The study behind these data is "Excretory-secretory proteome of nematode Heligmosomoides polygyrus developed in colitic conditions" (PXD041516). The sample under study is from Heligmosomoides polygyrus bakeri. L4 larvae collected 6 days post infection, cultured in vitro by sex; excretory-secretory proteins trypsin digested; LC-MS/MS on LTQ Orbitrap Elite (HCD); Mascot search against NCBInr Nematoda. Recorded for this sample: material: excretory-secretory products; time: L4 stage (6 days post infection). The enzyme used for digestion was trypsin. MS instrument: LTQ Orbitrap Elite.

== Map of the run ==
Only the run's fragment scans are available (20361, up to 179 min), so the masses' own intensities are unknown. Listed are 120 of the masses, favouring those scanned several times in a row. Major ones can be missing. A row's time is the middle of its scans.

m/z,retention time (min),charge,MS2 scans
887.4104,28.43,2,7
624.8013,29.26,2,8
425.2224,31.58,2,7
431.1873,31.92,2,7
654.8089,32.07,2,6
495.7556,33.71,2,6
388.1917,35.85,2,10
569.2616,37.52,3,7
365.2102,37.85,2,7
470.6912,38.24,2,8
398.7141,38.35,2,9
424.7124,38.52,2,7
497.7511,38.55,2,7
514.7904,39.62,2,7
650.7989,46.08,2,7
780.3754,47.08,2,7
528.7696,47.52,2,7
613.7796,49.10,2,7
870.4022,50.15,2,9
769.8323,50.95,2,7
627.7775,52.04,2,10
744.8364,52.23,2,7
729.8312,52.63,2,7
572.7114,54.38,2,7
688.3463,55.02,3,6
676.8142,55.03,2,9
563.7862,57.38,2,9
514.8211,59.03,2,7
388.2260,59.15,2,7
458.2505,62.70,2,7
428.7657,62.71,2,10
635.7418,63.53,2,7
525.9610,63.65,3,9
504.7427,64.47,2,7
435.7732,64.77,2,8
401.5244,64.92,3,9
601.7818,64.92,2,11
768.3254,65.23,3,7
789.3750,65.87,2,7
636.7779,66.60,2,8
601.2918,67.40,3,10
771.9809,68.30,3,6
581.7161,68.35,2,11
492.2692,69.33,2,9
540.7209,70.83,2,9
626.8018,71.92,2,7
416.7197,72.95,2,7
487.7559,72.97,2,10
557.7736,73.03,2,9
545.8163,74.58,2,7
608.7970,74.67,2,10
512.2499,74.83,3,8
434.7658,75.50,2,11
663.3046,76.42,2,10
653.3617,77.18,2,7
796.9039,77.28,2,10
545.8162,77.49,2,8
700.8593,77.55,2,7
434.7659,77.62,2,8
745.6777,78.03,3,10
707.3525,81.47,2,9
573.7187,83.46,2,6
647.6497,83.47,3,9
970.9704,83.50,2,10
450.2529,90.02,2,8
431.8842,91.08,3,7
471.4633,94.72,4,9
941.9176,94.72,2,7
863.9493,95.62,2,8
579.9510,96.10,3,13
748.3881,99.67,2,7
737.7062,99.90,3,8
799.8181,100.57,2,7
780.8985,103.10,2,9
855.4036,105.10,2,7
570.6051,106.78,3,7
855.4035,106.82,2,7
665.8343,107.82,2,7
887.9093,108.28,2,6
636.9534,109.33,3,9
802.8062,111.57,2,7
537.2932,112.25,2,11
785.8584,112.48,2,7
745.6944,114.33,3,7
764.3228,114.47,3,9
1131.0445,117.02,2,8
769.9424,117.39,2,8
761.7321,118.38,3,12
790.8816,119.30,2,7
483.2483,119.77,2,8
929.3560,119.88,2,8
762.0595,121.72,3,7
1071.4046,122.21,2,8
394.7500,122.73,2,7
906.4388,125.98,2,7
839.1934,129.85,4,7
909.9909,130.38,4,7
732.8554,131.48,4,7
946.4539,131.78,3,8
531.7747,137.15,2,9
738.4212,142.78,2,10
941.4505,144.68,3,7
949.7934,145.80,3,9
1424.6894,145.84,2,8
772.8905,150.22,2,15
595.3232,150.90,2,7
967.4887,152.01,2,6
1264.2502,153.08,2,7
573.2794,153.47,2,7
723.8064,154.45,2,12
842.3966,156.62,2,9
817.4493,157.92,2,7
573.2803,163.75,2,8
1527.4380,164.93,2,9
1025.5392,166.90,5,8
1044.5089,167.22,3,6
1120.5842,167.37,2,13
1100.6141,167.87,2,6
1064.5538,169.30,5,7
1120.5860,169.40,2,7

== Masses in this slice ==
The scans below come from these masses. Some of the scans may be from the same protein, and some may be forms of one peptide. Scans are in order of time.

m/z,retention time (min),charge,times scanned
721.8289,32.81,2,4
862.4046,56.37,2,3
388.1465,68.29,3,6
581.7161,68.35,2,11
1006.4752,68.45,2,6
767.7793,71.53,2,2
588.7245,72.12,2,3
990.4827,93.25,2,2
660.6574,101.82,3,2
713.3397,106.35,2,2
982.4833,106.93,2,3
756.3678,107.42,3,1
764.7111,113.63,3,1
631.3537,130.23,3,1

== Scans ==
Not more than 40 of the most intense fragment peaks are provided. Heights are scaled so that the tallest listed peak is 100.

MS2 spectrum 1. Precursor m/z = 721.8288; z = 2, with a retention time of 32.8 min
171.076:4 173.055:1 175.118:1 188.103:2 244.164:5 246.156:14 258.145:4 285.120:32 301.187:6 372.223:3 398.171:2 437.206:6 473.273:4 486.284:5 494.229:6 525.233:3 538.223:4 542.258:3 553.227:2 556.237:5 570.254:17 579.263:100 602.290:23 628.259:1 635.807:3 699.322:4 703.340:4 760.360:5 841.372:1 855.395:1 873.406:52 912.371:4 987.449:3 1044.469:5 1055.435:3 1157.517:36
First choice: DGIP(ox)GNP(ox)GTP(ox)GADAR [favoured, 75%]
Protein: Col_cuticle_N domain-containing protein (HPBE_LOCUS23064, A0A183GK47), if the peptide is right
Peak identities: y12++ (579.263); y9 (873.406); y12 (1157.517); int. P(ox)GN (285.120); y6 (602.290); b6 (570.254); y2 (246.156); y9++ (437.206); y10++ (494.229); y11 (1044.469); y8 (760.360); int. P(ox)GNP(ox)GT (556.237); int. P(ox)G (171.076); y7 (703.340); a3 (258.145); a6 (542.258); y10 (987.449); y13++ (635.807); b6-NH3 (553.227); int. P(ox)GNP(ox) (398.171); y9-H2O (855.395); b9 (841.372); y1 (175.118); b2 (173.055)

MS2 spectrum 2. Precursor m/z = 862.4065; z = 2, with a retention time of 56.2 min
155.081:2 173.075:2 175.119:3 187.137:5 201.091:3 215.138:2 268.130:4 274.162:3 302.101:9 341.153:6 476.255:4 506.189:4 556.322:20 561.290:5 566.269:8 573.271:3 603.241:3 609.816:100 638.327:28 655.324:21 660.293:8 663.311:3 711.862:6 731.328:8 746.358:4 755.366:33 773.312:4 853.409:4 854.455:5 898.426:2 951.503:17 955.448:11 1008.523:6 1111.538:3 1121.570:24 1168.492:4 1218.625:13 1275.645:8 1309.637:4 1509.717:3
First choice: DGEFGPP(ox)GPP(ox)GQPGQVR [favoured, 75%]
Protein: a variant or close relative of Col_cuticle_N domain-containing protein (HPBE_LOCUS23064, A0A183GK47), if the peptide is right
Peak identities: y12++ (609.816); y13++ (638.327); y11 (1121.570); y5 (556.322); y9 (951.503); y12 (1218.625); b3 (302.101); y13 (1275.645); y10 (1008.523); y14++ (711.862); y8 (854.455); y11++ (561.290); y9++ (476.255); b8 (773.312); b12 (1168.492); b5 (506.189); precursor-H2O++ (853.409); int. GPP(ox) (268.130); b6 (603.241); y1 (175.119); int. GP (155.081)

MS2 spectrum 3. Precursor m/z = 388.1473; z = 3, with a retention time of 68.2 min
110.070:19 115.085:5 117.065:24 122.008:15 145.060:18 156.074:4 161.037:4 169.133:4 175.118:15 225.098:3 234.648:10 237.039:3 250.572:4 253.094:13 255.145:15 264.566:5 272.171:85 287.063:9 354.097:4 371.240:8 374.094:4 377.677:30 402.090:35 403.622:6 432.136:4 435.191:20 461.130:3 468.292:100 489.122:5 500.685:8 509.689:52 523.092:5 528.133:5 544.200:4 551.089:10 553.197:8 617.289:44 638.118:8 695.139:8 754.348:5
First choice: GSC(mmts)DHC(mmts)PVPR [secure, 99%]
Protein: Col_cuticle_N domain-containing protein (HPBE_LOCUS23064, A0A183GK47)
Peak identities: y4 (468.292); y2 (272.171); y8++ (509.689); y5 (617.289); int. C(mmts)DH (402.090); y6++ (377.677); a2 (117.065); y7++ (435.191); immonium H (110.070); b2 (145.060); y1 (175.118); y2-NH3 (255.145); int. DH (253.094); y4++ (234.648); int. C(mmts)DHC(mmts) (551.089); int. HC(mmts) (287.063); y8-H2O++ (500.685); b6 (695.139); y3 (371.240); y6 (754.348); b5-H2O (528.133); int. SC(mmts)DH (489.122); y9-H2O++ (544.200); int. DH-CO (225.098)

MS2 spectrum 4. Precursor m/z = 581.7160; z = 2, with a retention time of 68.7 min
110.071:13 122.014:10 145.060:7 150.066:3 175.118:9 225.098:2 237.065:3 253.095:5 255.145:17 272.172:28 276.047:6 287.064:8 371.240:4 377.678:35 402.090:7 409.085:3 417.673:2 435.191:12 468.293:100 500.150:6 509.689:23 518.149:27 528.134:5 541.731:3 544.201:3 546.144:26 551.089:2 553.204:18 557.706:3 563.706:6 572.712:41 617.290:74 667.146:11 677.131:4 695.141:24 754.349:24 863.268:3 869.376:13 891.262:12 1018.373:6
Same neutral mass as scan 3, in a different charge state and at about the same time. Recurring here: scan 3's y2, y3, y4, y5, y6, y6++, y7++ and y8++.
First choice: GSC(mmts)DHC(mmts)PVPR [secure, 99%]
Protein: Col_cuticle_N domain-containing protein (HPBE_LOCUS23064, A0A183GK47)
Peak identities: y4 (468.293); y5 (617.290); precursor-H2O++ (572.712); y6++ (377.678); y2 (272.172); a5 (518.149); b5 (546.144); y6 (754.349); b6 (695.141); y8++ (509.689); y9++ (553.204); y2-NH3 (255.145); immonium H (110.071); y7 (869.376); y7++ (435.191); b8 (891.262); a6 (667.146); y1 (175.118); int. HC(mmts) (287.064); b2 (145.060); int. C(mmts)DH (402.090); y8 (1018.373); b3-H2O (276.047); int. DH (253.095); b5-H2O (528.134); b6-H2O (677.131); y3 (371.240); a8 (863.268); b4 (409.085); y9-H2O++ (544.201); int. C(mmts)DHC(mmts) (551.089); int. DH-CO (225.098)

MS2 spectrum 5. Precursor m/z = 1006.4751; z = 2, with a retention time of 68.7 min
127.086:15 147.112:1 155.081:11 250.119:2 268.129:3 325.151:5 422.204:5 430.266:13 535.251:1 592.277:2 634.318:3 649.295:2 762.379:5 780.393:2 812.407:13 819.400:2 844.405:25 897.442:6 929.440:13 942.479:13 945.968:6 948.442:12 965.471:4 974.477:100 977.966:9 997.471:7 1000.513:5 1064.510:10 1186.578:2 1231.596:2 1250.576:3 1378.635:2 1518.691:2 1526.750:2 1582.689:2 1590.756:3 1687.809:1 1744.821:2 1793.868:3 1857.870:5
First choice: GPP(ox)GPP(ox)GGLGEP(ox)GLM(ox)GM(ox)P(ox)GLK [uncertain, 40%]
Protein: a variant or close relative of Col_cuticle_N domain-containing protein (HPBE_LOCUS23064, A0A183GK47), if the peptide is right
Peak identities: precursor-CH4SO++ (974.477); y17++ (844.405); a2 (127.086); y19++ (929.440); y4 (430.266); y17-CH4SO++ (812.407); b11 (948.442); b2 (155.081); y10 (1064.510); y20++ (977.966); precursor-H2O++ (997.471); y19-CH4SO++ (897.442); y20-CH4SO++ (945.968); b5 (422.204); b4 (325.151); y10-CH4SO (1000.513); y19 (1857.870); b9 (762.379); y12 (1250.576); b3 (268.129); y19-CH4SO (1793.868); y6 (634.318); y16 (1590.756); b17 (1582.689); b8 (649.295); b3-H2O (250.119); b7 (592.277); b14 (1231.596); y12-CH4SO (1186.578); b10 (819.400); y18 (1744.821); b17-CH4SO (1518.691); y16-CH4SO (1526.750); b15 (1378.635); b6 (535.251); y1 (147.112); y17 (1687.809)

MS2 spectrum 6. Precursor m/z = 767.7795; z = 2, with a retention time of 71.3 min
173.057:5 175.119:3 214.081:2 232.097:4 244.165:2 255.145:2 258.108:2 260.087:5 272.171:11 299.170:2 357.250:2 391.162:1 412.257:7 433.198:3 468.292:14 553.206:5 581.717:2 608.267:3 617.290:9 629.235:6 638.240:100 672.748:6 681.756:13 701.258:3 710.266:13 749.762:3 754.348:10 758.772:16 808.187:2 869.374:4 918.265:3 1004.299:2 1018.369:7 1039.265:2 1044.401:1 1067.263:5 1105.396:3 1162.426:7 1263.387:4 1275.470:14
Relative to scan 3, the neutral mass is about 372.12 Da heavier. Recurring here: that scan's y1, y2, y4, y5 and y6. Moved by the same mass: scan 3's b6 to 1067.263 (b10 here).
First choice: DGSP(ox)GSC(mmts)DHC(mmts)PVPR [probable, 90%]
Protein: Col_cuticle_N domain-containing protein (HPBE_LOCUS23064, A0A183GK47)
Peak identities: y11++ (638.240); precursor-H2O++ (758.772); y4 (468.292); y11 (1275.470); y13++ (710.266); y12++ (681.756); y2 (272.171); y6 (754.348); y5 (617.290); y10 (1162.426); y8 (1018.369); y12-H2O++ (672.748); y11-H2O++ (629.235); b3 (260.087); b10 (1067.263); b2 (173.057); y9++ (553.206); b12 (1263.387); y7 (869.374); b9 (918.265); y9 (1105.396); y13-H2O++ (701.258); y1 (175.119); y2-NH3 (255.145); y10++ (581.717); a10 (1039.265); int. GSP(ox) (258.108)

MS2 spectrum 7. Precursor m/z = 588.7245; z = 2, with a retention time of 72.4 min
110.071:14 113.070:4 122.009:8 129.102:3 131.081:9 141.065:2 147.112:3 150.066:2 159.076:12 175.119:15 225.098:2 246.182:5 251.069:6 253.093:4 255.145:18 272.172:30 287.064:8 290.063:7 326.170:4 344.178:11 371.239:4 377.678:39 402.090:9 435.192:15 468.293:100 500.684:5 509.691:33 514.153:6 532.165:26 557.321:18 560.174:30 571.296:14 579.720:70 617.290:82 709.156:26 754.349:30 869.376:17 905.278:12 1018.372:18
First choice: GTC(mmts)DHC(mmts)PVPR [secure, 99%]
Protein: a variant or close relative of Col_cuticle_N domain-containing protein (HPBE_LOCUS23064, A0A183GK47)
Peak identities: y4 (468.293); y5 (617.290); precursor-H2O++ (579.720); y6++ (377.678); y8++ (509.691); y6 (754.349); y2 (272.172); b6 (709.156); y2-NH3 (255.145); y8 (1018.372); y7 (869.376); y1 (175.119); y7++ (435.192); immonium H (110.071); b2 (159.076); b8 (905.278); int. C(mmts)DH (402.090); a2 (131.081); int. HC(mmts) (287.064); b3-H2O (290.063); y8-H2O++ (500.684); int. DH (253.093); y3 (371.239); b2-H2O (141.065); int. DH-CO (225.098)

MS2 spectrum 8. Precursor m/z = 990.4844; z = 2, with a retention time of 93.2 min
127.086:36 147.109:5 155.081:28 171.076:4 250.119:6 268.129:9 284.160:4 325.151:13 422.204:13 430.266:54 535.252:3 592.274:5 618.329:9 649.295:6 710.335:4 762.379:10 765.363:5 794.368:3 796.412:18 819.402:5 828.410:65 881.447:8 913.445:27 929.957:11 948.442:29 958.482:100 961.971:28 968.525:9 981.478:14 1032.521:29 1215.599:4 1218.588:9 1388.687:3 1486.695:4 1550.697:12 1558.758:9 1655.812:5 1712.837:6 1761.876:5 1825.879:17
First choice: GPP(ox)GPP(ox)GGLGEPGLM(ox)GMP(ox)GLK [favoured, 75%]
Protein: a variant or close relative of Col_cuticle_N domain-containing protein (HPBE_LOCUS23064, A0A183GK47), if the peptide is right
Peak identities: precursor-CH4SO++ (958.482); y17++ (828.410); y4 (430.266); a2 (127.086); y10 (1032.521); b11 (948.442); y20++ (961.971); b2 (155.081); y19++ (913.445); y17-CH4SO++ (796.412); y19 (1825.879); precursor-H2O++ (981.478); b4 (325.151); b5 (422.204); b17 (1550.697); b9 (762.379); y16 (1558.758); y10-CH4SO (968.525); y6 (618.329); y12 (1218.588); b3 (268.129); y19-CH4SO++ (881.447); y18 (1712.837); b8 (649.295); b3-H2O (250.119); y17 (1655.812); y19-CH4SO (1761.876); b10 (819.402); b7 (592.274); y7 (765.363); int. P(ox)G (171.076); b17-CH4SO (1486.695); b14 (1215.599); int. P(ox)GL (284.160); b6 (535.252); y14 (1388.687)

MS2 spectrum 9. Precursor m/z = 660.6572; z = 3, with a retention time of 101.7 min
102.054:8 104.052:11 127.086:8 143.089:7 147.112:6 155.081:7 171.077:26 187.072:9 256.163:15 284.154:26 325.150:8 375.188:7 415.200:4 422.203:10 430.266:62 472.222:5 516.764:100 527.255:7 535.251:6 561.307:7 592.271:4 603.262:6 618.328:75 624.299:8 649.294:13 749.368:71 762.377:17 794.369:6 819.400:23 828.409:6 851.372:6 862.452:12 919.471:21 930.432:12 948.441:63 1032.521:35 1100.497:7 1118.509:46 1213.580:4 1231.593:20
First choice: GPP(ox)GPP(ox)GGLGEP(ox)GLMGMP(ox)GLK [uncertain, 60%] or GP(ox)PGPP(ox)GGLGEP(ox)GLMGMP(ox)GLK [outside chance, 5%]
Localization is not certain.
Protein: a variant or close relative of Col_cuticle_N domain-containing protein (HPBE_LOCUS23064, A0A183GK47), if the peptide is right
Peak identities under the best match: y10++ (516.764); y6 (618.328); y7 (749.368); b11 (948.441); y4 (430.266); b13 (1118.509); y10 (1032.521); int. P(ox)G (171.077); b10 (819.400); y9 (919.471); b14 (1231.593); b9 (762.377); b8 (649.294); b11-H2O (930.432); y8 (862.452); immonium M (104.052); b5 (422.203); int. GE (187.072); immonium E (102.054); b4 (325.150); a2 (127.086); y5 (561.307); b13-H2O (1100.497); y7++ (375.188); b2 (155.081); b6 (535.251); y1 (147.112); int. P(ox)GLMGM (603.262); y17++ (828.409); int. P(ox)GLMG (472.222); b7 (592.271); int. P(ox)GLM (415.200); b14-H2O (1213.580)

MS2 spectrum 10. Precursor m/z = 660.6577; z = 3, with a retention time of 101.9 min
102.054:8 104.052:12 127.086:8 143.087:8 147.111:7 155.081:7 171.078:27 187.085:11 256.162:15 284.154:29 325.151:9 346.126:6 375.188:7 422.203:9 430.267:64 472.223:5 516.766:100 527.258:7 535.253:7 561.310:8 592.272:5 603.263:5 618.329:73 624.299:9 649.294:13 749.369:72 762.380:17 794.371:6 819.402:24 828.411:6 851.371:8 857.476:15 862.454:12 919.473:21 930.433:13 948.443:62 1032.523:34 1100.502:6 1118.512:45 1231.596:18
First choice: GPP(ox)GPP(ox)GGLGEP(ox)GLMGMP(ox)GLK [uncertain, 60%] or GP(ox)PGPP(ox)GGLGEP(ox)GLMGMP(ox)GLK [outside chance, 5%]
Localization is not certain.
Protein: a variant or close relative of Col_cuticle_N domain-containing protein (HPBE_LOCUS23064, A0A183GK47), if the peptide is right
Peak identities under the best match: y10++ (516.766); y6 (618.329); y7 (749.369); y4 (430.267); b11 (948.443); b13 (1118.512); y10 (1032.523); int. P(ox)G (171.078); b10 (819.402); y9 (919.473); b14 (1231.596); b9 (762.380); b8 (649.294); b11-H2O (930.433); y8 (862.454); immonium M (104.052); b5 (422.203); b4 (325.151); immonium E (102.054); y5 (561.310); a2 (127.086); y7++ (375.188); y1 (147.111); b2 (155.081); b6 (535.253); b13-H2O (1100.502); y17++ (828.411); int. P(ox)GLMGM (603.263); int. P(ox)GLMG (472.223); b7 (592.272)

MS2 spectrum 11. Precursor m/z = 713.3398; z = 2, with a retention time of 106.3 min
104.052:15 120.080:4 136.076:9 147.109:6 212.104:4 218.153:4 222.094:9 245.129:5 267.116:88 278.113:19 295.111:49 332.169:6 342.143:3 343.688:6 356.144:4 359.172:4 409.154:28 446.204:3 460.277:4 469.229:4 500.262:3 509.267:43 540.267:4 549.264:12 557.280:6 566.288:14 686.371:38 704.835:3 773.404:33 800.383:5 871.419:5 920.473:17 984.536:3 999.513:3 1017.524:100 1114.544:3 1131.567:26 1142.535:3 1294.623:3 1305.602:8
First choice: MYNPFSPEELAK [secure, 99%]
Protein: Peptidase_M13_N domain-containing protein (HPBE_LOCUS21180, A0A183GFK3)
Peak identities: y9 (1017.524); a2 (267.116); b2 (295.111); y9++ (509.267); y6 (686.371); y7 (773.404); b3 (409.154); y10 (1131.567); int. YN (278.113); y8 (920.473); immonium M (104.052); y10++ (566.288); immonium Y (136.076); y10-H2O++ (557.280); y6++ (343.688); int. PF (245.129); y4 (460.277); int. NPF (359.172); y2 (218.153); int. NP (212.104); int. PEELA (540.267); immonium F (120.080); int. PEE (356.144); int. PEEL (469.229); y9-H2O++ (500.262); int. NPFS (446.204); y11 (1294.623); y9-H2O (999.513); y10-NH3 (1114.544)

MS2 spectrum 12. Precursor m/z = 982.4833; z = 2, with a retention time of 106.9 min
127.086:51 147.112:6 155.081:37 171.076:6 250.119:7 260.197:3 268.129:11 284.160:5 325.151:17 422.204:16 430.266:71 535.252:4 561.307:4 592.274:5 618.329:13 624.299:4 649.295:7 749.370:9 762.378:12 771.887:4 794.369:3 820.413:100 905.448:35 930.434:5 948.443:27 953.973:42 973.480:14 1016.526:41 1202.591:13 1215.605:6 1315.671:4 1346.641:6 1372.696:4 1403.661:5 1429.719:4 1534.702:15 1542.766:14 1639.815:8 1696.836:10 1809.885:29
First choice: GPP(ox)GPP(ox)GGLGEPGLMGMP(ox)GLK [favoured, 75%]
Protein: a variant or close relative of Col_cuticle_N domain-containing protein (HPBE_LOCUS23064, A0A183GK47), if the peptide is right
Peak identities: y17++ (820.413); y4 (430.266); a2 (127.086); y20++ (953.973); y10 (1016.526); b2 (155.081); y19++ (905.448); y19 (1809.885); b11 (948.443); b4 (325.151); b5 (422.204); b17 (1534.702); precursor-H2O++ (973.480); y16 (1542.766); y6 (618.329); y12 (1202.591); b9 (762.378); b3 (268.129); y18 (1696.836); y7 (749.370); y17 (1639.815); b8 (649.295); b3-H2O (250.119); int. P(ox)G (171.076); b15 (1346.641); y1 (147.112); b14 (1215.605); b7 (592.274); int. P(ox)GL (284.160); b16 (1403.661); b11-H2O (930.434); y5 (561.307); y14 (1372.696); y13 (1315.671); y15 (1429.719); y16++ (771.887); b6 (535.252); y2 (260.197)

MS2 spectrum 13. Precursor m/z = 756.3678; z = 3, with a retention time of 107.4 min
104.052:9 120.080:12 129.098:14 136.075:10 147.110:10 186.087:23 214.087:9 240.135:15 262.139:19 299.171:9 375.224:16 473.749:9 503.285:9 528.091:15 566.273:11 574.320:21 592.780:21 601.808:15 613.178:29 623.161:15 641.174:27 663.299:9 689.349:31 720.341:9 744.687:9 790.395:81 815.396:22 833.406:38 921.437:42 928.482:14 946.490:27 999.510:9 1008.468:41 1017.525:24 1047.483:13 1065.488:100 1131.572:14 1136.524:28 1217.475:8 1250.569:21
First choice: Q(deam)KEFEGLLANAGSMTDAQIDK [secure, 99%]
Protein: DUF148 domain-containing protein (HPBE_LOCUS24191, A0A183GNC2)
Peak identities: y10 (1065.488); y7 (790.395); y8 (921.437); y9 (1008.468); b7 (833.406); y6 (689.349); y11 (1136.524); b8 (946.490); b9 (1017.525); int. AN (186.087); b7-H2O (815.396); y5 (574.320); y12 (1250.569); y2 (262.139); y3 (375.224); b11++ (601.808); b2-H2O (240.135); b8-H2O (928.482); b10 (1131.572); y10-H2O (1047.483); immonium F (120.080); b8++ (473.749); immonium M (104.052); y4 (503.285); int. LAN (299.171); b9-H2O (999.510); b5 (663.299)

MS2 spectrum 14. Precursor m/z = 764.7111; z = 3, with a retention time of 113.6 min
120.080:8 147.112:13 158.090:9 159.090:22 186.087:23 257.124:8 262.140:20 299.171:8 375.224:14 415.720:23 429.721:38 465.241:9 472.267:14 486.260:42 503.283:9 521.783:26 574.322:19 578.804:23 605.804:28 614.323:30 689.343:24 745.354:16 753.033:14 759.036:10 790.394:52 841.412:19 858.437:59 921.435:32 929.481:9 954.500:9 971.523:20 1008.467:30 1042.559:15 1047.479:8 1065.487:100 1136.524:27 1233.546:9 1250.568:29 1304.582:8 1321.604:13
Compared with scan 13, the neutral mass is about 25.03 Da heavier. Shared peaks include that scan's y5, y6, y7, y8, y9, y10, y11 and y12. Shifted by that mass, divided by the ion's charge: that scan's b7 to 858.437, b8 to 971.523, b8++ to 486.260, b9 to 1042.559, b11++ to 614.323.
First choice: (+26)-QKEFEGLLANAGSMTDAQIDK [favoured, 70%]
Protein: DUF148 domain-containing protein (HPBE_LOCUS24191, A0A183GNC2), if the peptide is right
Peak identities: y10 (1065.487); b7 (858.437); y7 (790.394); b8++ (486.260); b7++ (429.721); y8 (921.435); b11++ (614.323); y9 (1008.467); y12 (1250.568); b11-NH3++ (605.804); y11 (1136.524); b9++ (521.783); y6 (689.343); int. AN (186.087); b10++ (578.804); y2 (262.140); b8 (971.523); y5 (574.322); b7-NH3 (841.412); b6 (745.354); b9 (1042.559); y3 (375.224); y13 (1321.604); y1 (147.112); precursor-NH3+++ (759.036); y4 (503.283); b8-NH3 (954.500); y12-NH3 (1233.546); int. ANA (257.124); immonium F (120.080); int. LAN (299.171); y13-NH3 (1304.582); y10-H2O (1047.479)

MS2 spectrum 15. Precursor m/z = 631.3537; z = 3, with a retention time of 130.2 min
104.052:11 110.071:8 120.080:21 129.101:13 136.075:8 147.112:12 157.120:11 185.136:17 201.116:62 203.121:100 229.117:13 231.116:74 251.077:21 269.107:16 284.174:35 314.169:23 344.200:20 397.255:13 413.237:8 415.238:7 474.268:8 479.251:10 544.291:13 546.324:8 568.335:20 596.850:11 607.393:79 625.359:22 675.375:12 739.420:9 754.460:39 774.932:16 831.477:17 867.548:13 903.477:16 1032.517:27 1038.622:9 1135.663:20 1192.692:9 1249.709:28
First choice: MVIAEVGGPGNLFPIIHK [secure, 99%]
Protein: DUF1907 domain-containing protein (A0A183GN12)
Peak identities: a2 (203.121); y5 (607.393); b2 (231.116); y6 (754.460); y2 (284.174); y12 (1249.709); int. IAE (314.169); y12++ (625.359); immonium F (120.080); y10 (1135.663); b3 (344.200); y10++ (568.335); y16++ (831.477); y15++ (774.932); b5 (544.291); y3 (397.255); y7 (867.548); int. EV (229.117); y1-H2O (129.101); y1 (147.112); y11++ (596.850); immonium M (104.052); y11 (1192.692); y14++ (739.420); y9 (1038.622); immonium H (110.071); b4 (415.238)

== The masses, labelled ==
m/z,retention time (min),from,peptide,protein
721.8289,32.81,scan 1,DGIP(ox)GNP(ox)GTP(ox)GADAR (uncertain),"Col_cuticle_N domain-containing protein (A0A183GK47), if the peptide is right"
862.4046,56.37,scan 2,DGEFGPP(ox)GPP(ox)GQPGQVR (uncertain),"a variant or close relative of Col_cuticle_N domain-containing protein (A0A183GK47), if the peptide is right"
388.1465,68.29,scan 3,GSC(mmts)DHC(mmts)PVPR,Col_cuticle_N domain-containing protein (A0A183GK47)
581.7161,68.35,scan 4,GSC(mmts)DHC(mmts)PVPR,Col_cuticle_N domain-containing protein (A0A183GK47)
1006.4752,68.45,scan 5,GPP(ox)GPP(ox)GGLGEP(ox)GLM(ox)GM(ox)P(ox)GLK (only a guess),"a variant or close relative of Col_cuticle_N domain-containing protein (A0A183GK47), if the peptide is right"
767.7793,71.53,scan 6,DGSP(ox)GSC(mmts)DHC(mmts)PVPR,Col_cuticle_N domain-containing protein (A0A183GK47)
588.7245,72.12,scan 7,GTC(mmts)DHC(mmts)PVPR,a variant or close relative of Col_cuticle_N domain-containing protein (A0A183GK47)
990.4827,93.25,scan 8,GPP(ox)GPP(ox)GGLGEPGLM(ox)GMP(ox)GLK (uncertain),"a variant or close relative of Col_cuticle_N domain-containing protein (A0A183GK47), if the peptide is right"
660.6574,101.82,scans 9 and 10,GPP(ox)GPP(ox)GGLGEP(ox)GLMGMP(ox)GLK (uncertain),"a variant or close relative of Col_cuticle_N domain-containing protein (A0A183GK47), if the peptide is right"
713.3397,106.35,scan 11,MYNPFSPEELAK,Peptidase_M13_N domain-containing protein (A0A183GFK3)
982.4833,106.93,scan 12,GPP(ox)GPP(ox)GGLGEPGLMGMP(ox)GLK (uncertain),"a variant or close relative of Col_cuticle_N domain-containing protein (A0A183GK47), if the peptide is right"
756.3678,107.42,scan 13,Q(deam)KEFEGLLANAGSMTDAQIDK,DUF148 domain-containing protein (A0A183GNC2)
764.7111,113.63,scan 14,(+26)-QKEFEGLLANAGSMTDAQIDK (uncertain),"DUF148 domain-containing protein (A0A183GNC2), if the peptide is right"
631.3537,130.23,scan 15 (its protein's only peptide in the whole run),MVIAEVGGPGNLFPIIHK,DUF1907 domain-containing protein (A0A183GN12) (rests on one peptide)

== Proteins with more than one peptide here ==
- Scans 3, 4, 6 and 7: 3 peptides of Col_cuticle_N domain-containing protein (HPBE_LOCUS23064, A0A183GK47) or of its close relatives. Scans 1, 2, 5, 8, 9, 10 and 12 may belong here too.